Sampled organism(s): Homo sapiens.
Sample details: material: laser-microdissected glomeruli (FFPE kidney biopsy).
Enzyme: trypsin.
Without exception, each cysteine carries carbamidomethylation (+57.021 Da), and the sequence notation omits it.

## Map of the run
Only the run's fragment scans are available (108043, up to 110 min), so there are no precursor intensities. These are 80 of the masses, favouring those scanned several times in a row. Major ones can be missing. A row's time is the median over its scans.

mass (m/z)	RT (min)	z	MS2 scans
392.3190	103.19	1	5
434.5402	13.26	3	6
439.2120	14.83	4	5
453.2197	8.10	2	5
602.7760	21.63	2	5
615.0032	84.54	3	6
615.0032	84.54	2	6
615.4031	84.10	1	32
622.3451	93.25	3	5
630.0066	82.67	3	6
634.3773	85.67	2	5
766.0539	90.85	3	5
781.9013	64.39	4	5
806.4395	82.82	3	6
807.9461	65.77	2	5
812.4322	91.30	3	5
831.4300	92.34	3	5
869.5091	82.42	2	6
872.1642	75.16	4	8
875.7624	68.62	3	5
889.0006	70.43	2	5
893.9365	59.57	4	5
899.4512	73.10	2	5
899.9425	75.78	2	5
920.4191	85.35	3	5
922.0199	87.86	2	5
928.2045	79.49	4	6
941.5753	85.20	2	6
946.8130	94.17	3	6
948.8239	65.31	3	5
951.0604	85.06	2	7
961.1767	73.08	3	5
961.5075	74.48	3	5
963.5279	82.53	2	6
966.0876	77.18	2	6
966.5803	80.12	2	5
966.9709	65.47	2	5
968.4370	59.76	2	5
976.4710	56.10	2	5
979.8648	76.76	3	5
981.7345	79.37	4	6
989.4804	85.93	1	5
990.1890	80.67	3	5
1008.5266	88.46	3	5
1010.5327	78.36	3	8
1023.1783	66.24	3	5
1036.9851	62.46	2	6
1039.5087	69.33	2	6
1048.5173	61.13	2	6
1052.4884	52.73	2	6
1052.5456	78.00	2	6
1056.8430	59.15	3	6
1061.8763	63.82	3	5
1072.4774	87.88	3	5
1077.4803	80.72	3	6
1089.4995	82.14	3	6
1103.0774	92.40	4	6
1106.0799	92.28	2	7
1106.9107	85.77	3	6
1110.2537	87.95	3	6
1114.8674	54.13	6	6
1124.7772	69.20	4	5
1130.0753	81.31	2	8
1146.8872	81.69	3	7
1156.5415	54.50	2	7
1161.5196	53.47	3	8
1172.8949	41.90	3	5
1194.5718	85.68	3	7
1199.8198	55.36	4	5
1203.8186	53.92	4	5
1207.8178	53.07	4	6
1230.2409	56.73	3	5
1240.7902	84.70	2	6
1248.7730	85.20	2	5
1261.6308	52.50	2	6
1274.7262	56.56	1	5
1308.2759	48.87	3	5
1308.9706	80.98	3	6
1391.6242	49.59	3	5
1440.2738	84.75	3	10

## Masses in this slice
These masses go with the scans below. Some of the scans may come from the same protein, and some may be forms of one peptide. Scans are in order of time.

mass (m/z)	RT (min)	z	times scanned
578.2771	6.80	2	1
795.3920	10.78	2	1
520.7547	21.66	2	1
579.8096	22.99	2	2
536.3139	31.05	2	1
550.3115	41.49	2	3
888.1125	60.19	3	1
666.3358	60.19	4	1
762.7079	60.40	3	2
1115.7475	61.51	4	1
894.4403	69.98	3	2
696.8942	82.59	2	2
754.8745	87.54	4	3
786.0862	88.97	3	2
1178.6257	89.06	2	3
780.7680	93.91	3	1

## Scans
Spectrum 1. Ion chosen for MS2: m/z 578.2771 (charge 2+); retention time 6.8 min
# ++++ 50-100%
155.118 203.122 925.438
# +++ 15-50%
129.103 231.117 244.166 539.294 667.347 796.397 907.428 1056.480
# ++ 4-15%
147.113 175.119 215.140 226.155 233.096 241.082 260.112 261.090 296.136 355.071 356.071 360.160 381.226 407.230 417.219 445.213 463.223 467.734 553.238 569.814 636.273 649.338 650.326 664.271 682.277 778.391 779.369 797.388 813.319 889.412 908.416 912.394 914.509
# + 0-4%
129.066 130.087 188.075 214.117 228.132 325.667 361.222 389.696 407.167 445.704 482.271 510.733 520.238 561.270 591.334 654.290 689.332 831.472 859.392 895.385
Potential peptides:
1. VMQ(+0.98)EQGTHPK (confidence 0.99)
From: Myosin-9 (MYH9, P35579)
What each peak is: 147.11: y(1); 244.17: y(2); 381.23: y(3); 482.27: y(4); 539.29: y(5); 667.35: y(6); 796.40: y(7); 925.44: y(8); 463.22: y(8)++; 1056.48: y(9); 231.12: b(2); 360.16: b(3); 912.39: b(8); 129.10: y(1)-H2O; 130.09: y(1)-NH3; 226.16: y(2)-H2O; 649.34: y(6)-H2O; 650.33: y(6)-NH3; 325.67: y(6)-NH3++; 778.39: y(7)-H2O; 779.37: y(7)-NH3; 389.70: y(7)-H2O++; 907.43: y(8)-H2O; 908.42: y(8)-NH3; 520.24: y(9)-NH3++; 203.12: a(2); 233.10: int(MQ(+0.98)-CO); 261.09: int(MQ(+0.98)); 296.14: int(GTH)

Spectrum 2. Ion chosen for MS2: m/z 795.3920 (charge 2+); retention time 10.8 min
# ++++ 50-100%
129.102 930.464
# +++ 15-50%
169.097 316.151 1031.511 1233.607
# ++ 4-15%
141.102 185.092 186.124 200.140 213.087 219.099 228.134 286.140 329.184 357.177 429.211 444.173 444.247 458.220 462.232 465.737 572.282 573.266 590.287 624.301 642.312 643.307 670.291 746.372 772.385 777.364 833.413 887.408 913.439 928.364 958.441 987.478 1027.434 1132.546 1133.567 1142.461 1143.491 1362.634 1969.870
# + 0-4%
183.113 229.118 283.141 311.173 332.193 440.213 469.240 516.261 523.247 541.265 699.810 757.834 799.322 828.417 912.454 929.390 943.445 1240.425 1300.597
Potential peptides:
1. AGVETTTPSK(+27.99)QSNNK (confidence 0.90)
From: Immunoglobulin lambda constant 2 (IGLC2, P0DOY2) (or a close relative)
What each peak is: 462.23: y(4); 590.29: y(5); 746.37: y(6); 833.41: y(7); 930.46: y(8); 465.74: y(8)++; 1031.51: y(9); 516.26: y(9)++; 1132.55: y(10); 1233.61: y(11); 1362.63: y(12); 228.13: b(3); 357.18: b(4); 458.22: b(5); 129.10: y(1)-H2O; 572.28: y(5)-H2O; 573.27: y(5)-NH3; 912.45: y(8)-H2O; 913.44: y(8)-NH3; 440.21: b(5)-H2O; 541.27: b(6)-H2O; 642.31: b(7)-H2O; 200.14: a(3); 329.18: a(4); 185.09: int(PS); 229.12: int(VE); 286.14: int(GVE); 469.24: int(PSK(+27.99)Q)

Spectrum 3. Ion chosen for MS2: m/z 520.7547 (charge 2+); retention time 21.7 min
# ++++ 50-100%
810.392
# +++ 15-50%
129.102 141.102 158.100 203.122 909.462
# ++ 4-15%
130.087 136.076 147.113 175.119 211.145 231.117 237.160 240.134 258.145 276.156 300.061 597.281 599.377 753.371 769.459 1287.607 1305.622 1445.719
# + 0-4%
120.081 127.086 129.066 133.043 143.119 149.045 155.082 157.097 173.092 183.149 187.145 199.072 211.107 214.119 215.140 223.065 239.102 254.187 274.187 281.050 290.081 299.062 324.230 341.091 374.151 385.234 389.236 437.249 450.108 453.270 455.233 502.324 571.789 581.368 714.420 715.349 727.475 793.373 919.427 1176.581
Potential peptides:
1. MVGK(+27.99)CYVR (confidence 0.90)
From: Integrin alpha-3 (ITGA3, P26006)
What each peak is: 175.12: y(1); 274.19: y(2); 437.25: y(3); 597.28: y(4); 753.37: y(5); 810.39: y(6); 909.46: y(7); 455.23: y(7)++; 231.12: b(2); 793.37: y(6)-NH3; 203.12: a(2); 129.10: int(VG-CO); 157.10: int(VG); 214.12: int(GK(+27.99)); 374.15: int(GK(+27.99)C); 133.04: immonium C(cam); 136.08: immonium Y

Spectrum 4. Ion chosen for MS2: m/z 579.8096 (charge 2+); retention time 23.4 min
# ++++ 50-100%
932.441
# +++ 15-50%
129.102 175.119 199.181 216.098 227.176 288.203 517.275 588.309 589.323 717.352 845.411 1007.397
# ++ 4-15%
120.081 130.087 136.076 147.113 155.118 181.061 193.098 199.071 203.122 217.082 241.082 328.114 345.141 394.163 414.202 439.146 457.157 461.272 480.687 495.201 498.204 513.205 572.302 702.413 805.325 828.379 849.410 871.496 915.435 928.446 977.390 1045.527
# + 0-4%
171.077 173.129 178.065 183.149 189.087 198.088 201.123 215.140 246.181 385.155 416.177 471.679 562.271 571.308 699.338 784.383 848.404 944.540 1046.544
Potential peptides:
1. LLSQEAGGDLR (confidence 0.99)
From: Integrin alpha-3 (ITGA3, P26006)
What each peak is: 175.12: y(1); 288.20: y(2); 517.28: y(5); 588.31: y(6); 717.35: y(7); 845.41: y(8); 932.44: y(9); 1045.53: y(10); 227.18: b(2); 571.31: b(5); 699.34: y(7)-H2O; 828.38: y(8)-NH3; 414.20: y(8)-H2O++; 199.18: a(2); 173.13: int(LS-CO); 198.09: int(SQ-H2O); 201.12: int(LS); 216.10: int(SQ); 345.14: int(SQE); 416.18: int(SQEA)

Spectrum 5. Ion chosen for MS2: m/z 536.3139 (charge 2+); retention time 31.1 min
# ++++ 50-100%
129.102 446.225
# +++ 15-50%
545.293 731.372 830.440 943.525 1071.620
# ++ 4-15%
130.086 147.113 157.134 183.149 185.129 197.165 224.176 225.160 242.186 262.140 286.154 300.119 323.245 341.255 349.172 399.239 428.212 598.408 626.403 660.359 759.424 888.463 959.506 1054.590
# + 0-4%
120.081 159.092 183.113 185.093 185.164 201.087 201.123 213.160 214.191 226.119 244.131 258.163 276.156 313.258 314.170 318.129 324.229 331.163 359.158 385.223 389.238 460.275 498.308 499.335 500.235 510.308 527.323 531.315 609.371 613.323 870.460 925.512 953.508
Potential peptides:
1. KLVWVPSDK (confidence 0.99)
From: Myosin-9 (MYH9, P35579)
What each peak is: 147.11: y(1); 262.14: y(2); 349.17: y(3); 446.23: y(4); 545.29: y(5); 731.37: y(6); 830.44: y(7); 943.53: y(8); 242.19: b(2); 341.26: b(3); 626.40: b(5); 925.51: b(8); 129.10: y(1)-H2O; 130.09: y(1)-NH3; 244.13: y(2)-H2O; 331.16: y(3)-H2O; 428.21: y(4)-H2O; 224.18: b(2)-H2O; 225.16: b(2)-NH3; 323.25: b(3)-H2O; 324.23: b(3)-NH3; 510.31: b(4)-NH3; 609.37: b(5)-NH3; 214.19: a(2); 313.26: a(3); 598.41: a(5); 1071.62: precursor; 185.09: int(PS); 185.16: int(LV-CO); 213.16: int(LV); 286.15: int(VW); 300.12: int(PSD); 385.22: int(VWV); 399.24: int(LVW); 498.31: int(LVWV); 159.09: immonium W
Further peaks fit a co-eluting peptide: LAEVEAALEK, 2+, precursor 536.80. Ions: 185.13: b(2); 276.16: y(2); 314.17: b(3); 389.24: y(3); 460.28: y(4); 531.32: y(5); 613.32: b(6); 660.36: y(6); 759.42: y(7); 888.46: y(8); 959.51: y(9)

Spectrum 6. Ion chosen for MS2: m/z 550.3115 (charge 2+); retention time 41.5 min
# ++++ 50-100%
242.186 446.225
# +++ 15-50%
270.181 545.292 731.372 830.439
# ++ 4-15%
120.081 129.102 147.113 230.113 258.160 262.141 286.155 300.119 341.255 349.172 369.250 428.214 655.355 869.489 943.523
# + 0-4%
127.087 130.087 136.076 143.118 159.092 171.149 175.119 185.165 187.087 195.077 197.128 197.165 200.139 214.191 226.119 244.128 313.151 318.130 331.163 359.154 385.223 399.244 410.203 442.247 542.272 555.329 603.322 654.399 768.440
Against scan 5, the neutral mass is about 28.00 Da heavier. The peaks in common include that scan's y(1), y(2), y(3), y(4), y(5), y(6), y(7) and y(8). Moved by the same mass: scan 5's b(2) to 270.18, b(3) to 369.25, b(5) to 654.40.
Potential peptides:
1. K(+27.99)LVWVPSDK (confidence 0.90)
From: Myosin-9 (MYH9, P35579)
What each peak is: 147.11: y(1); 262.14: y(2); 349.17: y(3); 446.23: y(4); 545.29: y(5); 731.37: y(6); 830.44: y(7); 943.52: y(8); 270.18: b(2); 369.25: b(3); 555.33: b(4); 654.40: b(5); 130.09: y(1)-NH3; 244.13: y(2)-H2O; 331.16: y(3)-H2O; 428.21: y(4)-H2O; 129.10: a(1); 242.19: a(2); 341.26: a(3); 197.13: int(VP); 258.16: int(VW-CO); 286.16: int(VW); 300.12: int(PSD); 385.22: int(VWV); 159.09: immonium W

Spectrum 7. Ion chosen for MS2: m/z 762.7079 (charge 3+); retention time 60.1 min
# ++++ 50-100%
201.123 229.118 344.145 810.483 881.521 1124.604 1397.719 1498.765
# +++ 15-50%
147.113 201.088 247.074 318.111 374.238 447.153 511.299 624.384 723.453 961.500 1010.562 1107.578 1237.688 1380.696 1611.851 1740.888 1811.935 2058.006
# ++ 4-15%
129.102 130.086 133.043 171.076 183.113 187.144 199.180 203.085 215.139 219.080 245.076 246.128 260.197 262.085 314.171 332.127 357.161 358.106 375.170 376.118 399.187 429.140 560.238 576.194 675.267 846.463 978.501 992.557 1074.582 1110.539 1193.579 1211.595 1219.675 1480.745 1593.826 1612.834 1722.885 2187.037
Potential peptides:
1. VEDMAELTCLNEASVLHNLK (confidence 0.99)
From: Myosin-9 (MYH9, P35579) (or a close relative)
What each peak is: 147.11: y(1); 260.20: y(2); 374.24: y(3); 511.30: y(4); 624.38: y(5); 723.45: y(6); 810.48: y(7); 881.52: y(8); 1010.56: y(9); 1124.60: y(10); 1237.69: y(11); 1397.72: y(12); 1498.77: y(13); 1611.85: y(14); 1740.89: y(15); 1811.94: y(16); 2058.01: y(18); 2187.04: y(19); 229.12: b(2); 344.15: b(3); 675.27: b(6); 129.10: y(1)-H2O; 130.09: y(1)-NH3; 992.56: y(9)-H2O; 1107.58: y(10)-NH3; 1219.68: y(11)-H2O; 1380.70: y(12)-NH3; 1480.75: y(13)-H2O; 1593.83: y(14)-H2O; 1722.89: y(15)-H2O; 201.12: a(2); 187.14: int(LT-CO); 201.09: int(AE); 203.09: int(MA); 215.14: int(LT); 219.08: int(DM-CO); 245.08: int(ED); 247.07: int(DM); 262.09: int(TC); 314.17: int(AEL); 318.11: int(DMA); 332.13: int(MAE); 357.16: int(LTC-H2O); 358.11: int(EDM-H2O); 375.17: int(LTC); 376.12: int(EDM); 447.15: int(EDMA); 133.04: immonium C(cam)

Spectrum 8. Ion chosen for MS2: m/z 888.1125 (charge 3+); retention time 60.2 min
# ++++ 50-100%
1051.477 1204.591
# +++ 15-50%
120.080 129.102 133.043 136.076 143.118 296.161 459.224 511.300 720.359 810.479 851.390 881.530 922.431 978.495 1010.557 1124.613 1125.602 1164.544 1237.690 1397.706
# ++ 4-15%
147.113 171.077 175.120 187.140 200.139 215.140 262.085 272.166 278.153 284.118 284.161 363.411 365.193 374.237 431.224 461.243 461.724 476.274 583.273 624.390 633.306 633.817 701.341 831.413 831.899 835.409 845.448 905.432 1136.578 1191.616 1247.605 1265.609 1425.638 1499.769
Potential peptides: no confident match

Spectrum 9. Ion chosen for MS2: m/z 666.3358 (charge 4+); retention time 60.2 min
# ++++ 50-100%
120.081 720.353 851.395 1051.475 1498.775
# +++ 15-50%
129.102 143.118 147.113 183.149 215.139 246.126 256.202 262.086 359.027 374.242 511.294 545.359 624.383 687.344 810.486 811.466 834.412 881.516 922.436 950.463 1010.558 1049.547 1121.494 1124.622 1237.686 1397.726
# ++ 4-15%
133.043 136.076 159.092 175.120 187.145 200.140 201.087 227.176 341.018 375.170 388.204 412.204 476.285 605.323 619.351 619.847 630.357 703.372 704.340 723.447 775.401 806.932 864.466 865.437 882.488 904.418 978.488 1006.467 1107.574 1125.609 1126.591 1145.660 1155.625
Against scan 7, the neutral mass is about 376.21 Da heavier. The peaks in common include scan 7's y(6), y(7), y(8), y(9), y(10), y(11), y(12) and y(13). Moved by the same mass: scan 7's b(2) to 605.32 (b(5) here), b(3) to 720.35 (b(6) here), b(6) to 1051.48 (b(9) here).
Potential peptides:
1. FSK(+14.02)VEDMAELTCLNEASVLHNLK (confidence 0.80)
From: Myosin-9 (MYH9, P35579) (or a close relative), if the peptide is right
What each peak is: 147.11: y(1); 374.24: y(3); 511.29: y(4); 624.38: y(5); 723.45: y(6); 810.49: y(7); 881.52: y(8); 1010.56: y(9); 1124.62: y(10); 1237.69: y(11); 619.35: y(11)++; 1397.73: y(12); 1498.78: y(13); 476.29: b(4); 605.32: b(5); 720.35: b(6); 851.40: b(7); 922.44: b(8); 1051.48: b(9); 129.10: y(1)-H2O; 1107.57: y(10)-NH3; 904.42: b(8)-H2O; 187.15: int(LT-CO); 201.09: int(AE); 215.14: int(LT); 262.09: int(TC); 375.17: int(LTC); 120.08: immonium F; 133.04: immonium C(cam); 619.85: y(11)++ iso1

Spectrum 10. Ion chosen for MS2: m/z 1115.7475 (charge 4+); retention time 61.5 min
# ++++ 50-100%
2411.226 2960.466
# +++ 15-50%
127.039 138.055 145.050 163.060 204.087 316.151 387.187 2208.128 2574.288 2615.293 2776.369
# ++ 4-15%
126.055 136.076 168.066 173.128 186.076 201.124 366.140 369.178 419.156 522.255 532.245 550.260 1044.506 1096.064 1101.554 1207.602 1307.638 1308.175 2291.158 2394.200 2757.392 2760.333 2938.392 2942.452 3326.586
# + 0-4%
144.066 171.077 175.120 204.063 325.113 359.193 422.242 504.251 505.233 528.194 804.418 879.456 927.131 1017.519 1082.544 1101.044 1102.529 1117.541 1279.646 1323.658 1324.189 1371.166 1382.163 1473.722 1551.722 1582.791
Potential peptides:
1. SLDAYPILNQAQALEN(+1702.58)HTEVQFQK (confidence 0.90)
From: Integrin alpha-3 (ITGA3, P26006)
What each peak is: 422.24: y(3); 879.46: y(7); 201.12: b(2); 316.15: b(3); 387.19: b(4); 550.26: b(5); 2208.13: b(20); 1096.06: y(19)-NH3++; 369.18: b(4)-H2O; 532.25: b(5)-H2O; 173.13: a(2); 359.19: a(4); 522.26: a(5); 138.06: HexNAc fragment; 144.07: HexNAc fragment; 168.07: HexNAc-2H2O; 186.08: HexNAc-H2O; 204.09: HexNAc; 366.14: HexHexNAc; 528.19: Hex2HexNAc; 2757.39: Y0; 2960.47: Y1; 136.08: immonium Y

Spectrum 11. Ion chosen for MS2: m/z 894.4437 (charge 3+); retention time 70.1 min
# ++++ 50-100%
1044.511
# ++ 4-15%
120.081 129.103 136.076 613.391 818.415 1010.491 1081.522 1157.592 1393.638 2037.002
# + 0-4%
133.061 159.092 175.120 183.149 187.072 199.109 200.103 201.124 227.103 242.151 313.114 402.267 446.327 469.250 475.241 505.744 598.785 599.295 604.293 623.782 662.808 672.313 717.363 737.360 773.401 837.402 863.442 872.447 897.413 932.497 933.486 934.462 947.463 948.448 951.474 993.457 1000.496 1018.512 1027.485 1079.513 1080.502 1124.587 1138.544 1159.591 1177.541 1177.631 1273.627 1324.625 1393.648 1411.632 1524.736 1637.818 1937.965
Potential peptides:
1. FPHLQNCLAGGESLLPETLENWR (confidence 0.99)
From: Acyl-coenzyme A synthetase ACSM2B, mitochondrial (ACSM2B, Q68CK6)
What each peak is: 175.12: y(1); 475.24: y(3); 604.29: y(4); 717.36: y(5); 818.42: y(6); 947.46: y(7); 1044.51: y(8); 1157.59: y(9); 737.36: b(6); 897.41: b(7); 1010.49: b(8); 505.74: b(8)++; 1081.52: b(9); 1138.54: b(10); 1324.63: b(12); 662.81: b(12)++; 1411.63: b(13); 1524.74: b(14); 1637.82: b(15); 1027.49: y(8)-NH3; 993.46: b(8)-NH3; 1177.54: b(11)-H2O; 1393.64: b(13)-H2O; 187.07: int(GE); 199.11: int(PE-CO); 201.12: int(SL); 227.10: int(PE); 242.15: int(LQ); 120.08: immonium F; 159.09: immonium W

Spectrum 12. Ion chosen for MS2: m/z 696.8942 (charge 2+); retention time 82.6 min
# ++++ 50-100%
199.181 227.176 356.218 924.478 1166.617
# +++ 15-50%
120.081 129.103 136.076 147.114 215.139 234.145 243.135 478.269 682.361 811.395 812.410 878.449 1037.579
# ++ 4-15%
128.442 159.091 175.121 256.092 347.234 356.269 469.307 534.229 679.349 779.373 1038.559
Potential peptides:
1. LLELIEGFMLSK (confidence 0.99)
From: Probable bifunctional dTTP/UTP pyrophosphatase/methyltransferase protein (ASMTL, O95671)
What each peak is: 147.11: y(1); 234.15: y(2); 347.23: y(3); 478.27: y(4); 682.36: y(6); 811.40: y(7); 924.48: y(8); 1037.58: y(9); 1166.62: y(10); 227.18: b(2); 356.22: b(3); 469.31: b(4); 129.10: y(1)-H2O; 199.18: a(2); 215.14: int(LE-CO); 243.14: int(LE); 120.08: immonium F

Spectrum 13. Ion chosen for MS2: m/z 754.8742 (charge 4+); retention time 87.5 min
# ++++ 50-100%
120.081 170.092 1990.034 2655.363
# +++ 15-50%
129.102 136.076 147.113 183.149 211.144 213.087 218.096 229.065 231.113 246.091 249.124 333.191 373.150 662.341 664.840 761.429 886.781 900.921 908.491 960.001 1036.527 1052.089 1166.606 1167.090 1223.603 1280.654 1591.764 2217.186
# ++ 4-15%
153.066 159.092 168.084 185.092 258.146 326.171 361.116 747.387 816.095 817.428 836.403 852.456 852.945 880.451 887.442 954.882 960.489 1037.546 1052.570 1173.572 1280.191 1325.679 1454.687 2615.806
Potential peptides:
1. NMDPLNDNIATLLHQ(+0.98)SSDKFVSELWK (confidence 0.90)
From: Myosin-9 (MYH9, P35579)
What each peak is: 147.11: y(1); 333.19: y(2); 662.34: y(5); 761.43: y(6); 908.49: y(7); 1325.68: y(11); 1591.76: y(13); 852.95: y(14)++; 960.00: y(16)++; 1990.03: y(17); 2217.19: y(19); 1166.61: y(20)++; 1223.60: y(21)++; 816.10: y(21)+++; 246.09: b(2); 361.12: b(3); 129.10: y(1)-H2O; 229.07: b(2)-NH3; 218.10: a(2); 183.15: int(PL-CO); 185.09: int(DP-CO); 211.14: int(PL); 213.09: int(DP); 326.17: int(DPL); 120.08: immonium F; 159.09: immonium W

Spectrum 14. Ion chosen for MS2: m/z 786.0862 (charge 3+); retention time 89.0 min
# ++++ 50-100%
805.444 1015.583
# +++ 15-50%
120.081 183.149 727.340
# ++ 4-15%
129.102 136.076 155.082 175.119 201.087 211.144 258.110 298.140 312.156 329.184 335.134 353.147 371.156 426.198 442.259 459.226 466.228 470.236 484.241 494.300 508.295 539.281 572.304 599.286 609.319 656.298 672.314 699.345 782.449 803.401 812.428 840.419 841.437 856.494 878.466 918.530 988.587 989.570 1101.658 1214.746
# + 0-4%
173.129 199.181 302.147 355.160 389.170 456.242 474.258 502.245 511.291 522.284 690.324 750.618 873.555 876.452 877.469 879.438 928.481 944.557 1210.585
Potential peptides:
1. EATSIPGFPAEGAIPLPVDFLSK (confidence 0.90)
From: Microtubule-associated protein tau (MAPT, P10636)
What each peak is: 494.30: y(4); 609.32: y(5); 805.44: y(7); 918.53: y(8); 1015.58: y(9); 508.30: y(9)++; 201.09: b(2); 389.17: b(4); 502.25: b(5); 803.40: b(8); 129.10: y(1)-H2O; 371.16: b(4)-H2O; 484.24: b(5)-H2O; 1210.59: b(13)-H2O; 474.26: a(5); 155.08: int(PG); 183.15: int(IP-CO); 211.14: int(IP); 258.11: int(AEG); 298.14: int(PAE); 312.16: int(PVD); 355.16: int(PAEG); 426.20: int(PAEGA); 459.23: int(PVDF); 539.28: int(PAEGAI); 599.29: int(PGFPAE); 120.08: immonium F

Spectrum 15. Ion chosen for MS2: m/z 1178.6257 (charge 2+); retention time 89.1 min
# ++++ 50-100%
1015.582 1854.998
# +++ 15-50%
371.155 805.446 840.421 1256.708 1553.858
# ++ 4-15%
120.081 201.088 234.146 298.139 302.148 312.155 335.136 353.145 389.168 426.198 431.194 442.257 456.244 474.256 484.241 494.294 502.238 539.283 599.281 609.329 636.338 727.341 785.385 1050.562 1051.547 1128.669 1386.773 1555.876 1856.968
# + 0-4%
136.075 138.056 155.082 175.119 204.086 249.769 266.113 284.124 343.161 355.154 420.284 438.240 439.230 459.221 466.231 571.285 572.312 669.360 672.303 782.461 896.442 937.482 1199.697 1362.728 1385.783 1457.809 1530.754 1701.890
The same neutral mass as scan 14, at another charge and at about the same time. Recurring here: that scan's b(2), b(4), y(4), y(5), y(7) and y(9).
Potential peptides:
1. EATSIPGFPAEGAIPLPVDFLSK (confidence 0.99)
From: Microtubule-associated protein tau (MAPT, P10636)
What each peak is: 234.15: y(2); 494.29: y(4); 609.33: y(5); 805.45: y(7); 1015.58: y(9); 1128.67: y(10); 1199.70: y(11); 1256.71: y(12); 1385.78: y(13); 1553.86: y(15); 1855.00: y(18); 201.09: b(2); 389.17: b(4); 284.12: b(3)-H2O; 371.16: b(4)-H2O; 484.24: b(5)-H2O; 785.39: b(8)-H2O; 155.08: int(PG); 298.14: int(PAE); 302.15: int(PGF); 312.16: int(PVD); 426.20: int(PAEGA); 459.22: int(PVDF); 539.28: int(PAEGAI); 572.31: int(PVDFL); 599.28: int(PGFPAE); 669.36: int(PLPVDF); 120.08: immonium F

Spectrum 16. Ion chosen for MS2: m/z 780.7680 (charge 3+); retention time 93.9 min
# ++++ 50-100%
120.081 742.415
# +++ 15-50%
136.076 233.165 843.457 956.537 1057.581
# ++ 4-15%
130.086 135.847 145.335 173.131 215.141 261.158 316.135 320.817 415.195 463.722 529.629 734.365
Potential peptides:
1. FIPSMVGPILEVTLTPEVELR (confidence 0.90)
From: Dedicator of cytokinesis protein 5 (DOCK5, Q9H7D0)
What each peak is: 742.42: y(6); 843.46: y(7); 956.54: y(8); 1057.58: y(9); 261.16: b(2); 233.17: a(2); 120.08: immonium F

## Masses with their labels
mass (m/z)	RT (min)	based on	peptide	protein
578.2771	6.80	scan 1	VMQ(+0.98)EQGTHPK	MYH9
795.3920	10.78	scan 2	AGVETTTPSK(+27.99)QSNNK	IGLC2 (or a close relative)
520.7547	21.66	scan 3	MVGK(+27.99)CYVR	ITGA3
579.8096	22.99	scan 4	LLSQEAGGDLR	ITGA3
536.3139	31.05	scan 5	KLVWVPSDK	MYH9
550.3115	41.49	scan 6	K(+27.99)LVWVPSDK	MYH9
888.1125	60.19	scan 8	unlabelled	-
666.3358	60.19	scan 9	FSK(+14.02)VEDMAELTCLNEASVLHNLK (uncertain)	MYH9 (or a close relative), if the peptide is right
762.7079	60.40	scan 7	VEDMAELTCLNEASVLHNLK	MYH9 (or a close relative)
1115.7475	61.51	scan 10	SLDAYPILNQAQALEN(+1702.58)HTEVQFQK	ITGA3
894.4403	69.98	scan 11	FPHLQNCLAGGESLLPETLENWR	ACSM2B
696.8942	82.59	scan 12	LLELIEGFMLSK	ASMTL
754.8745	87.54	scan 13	NMDPLNDNIATLLHQ(+0.98)SSDKFVSELWK	MYH9
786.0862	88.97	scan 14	EATSIPGFPAEGAIPLPVDFLSK	MAPT
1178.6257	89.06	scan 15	EATSIPGFPAEGAIPLPVDFLSK	MAPT
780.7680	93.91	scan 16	FIPSMVGPILEVTLTPEVELR	DOCK5

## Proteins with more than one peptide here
- Scans 1, 5, 6, 7 and 13: 4 peptides of Myosin-9 (MYH9, P35579). These scans cover residues 30-38, 83-102, 546-555 and 588-613 of its 1960 residues. 1 of the peptides could also come from a close relative. Scan 9 may belong here too.
- Scans 3, 4 and 10: 3 peptides of Integrin alpha-3 (ITGA3, P26006). These scans cover residues 158-165, 283-293 and 590-613 of its 1051 residues.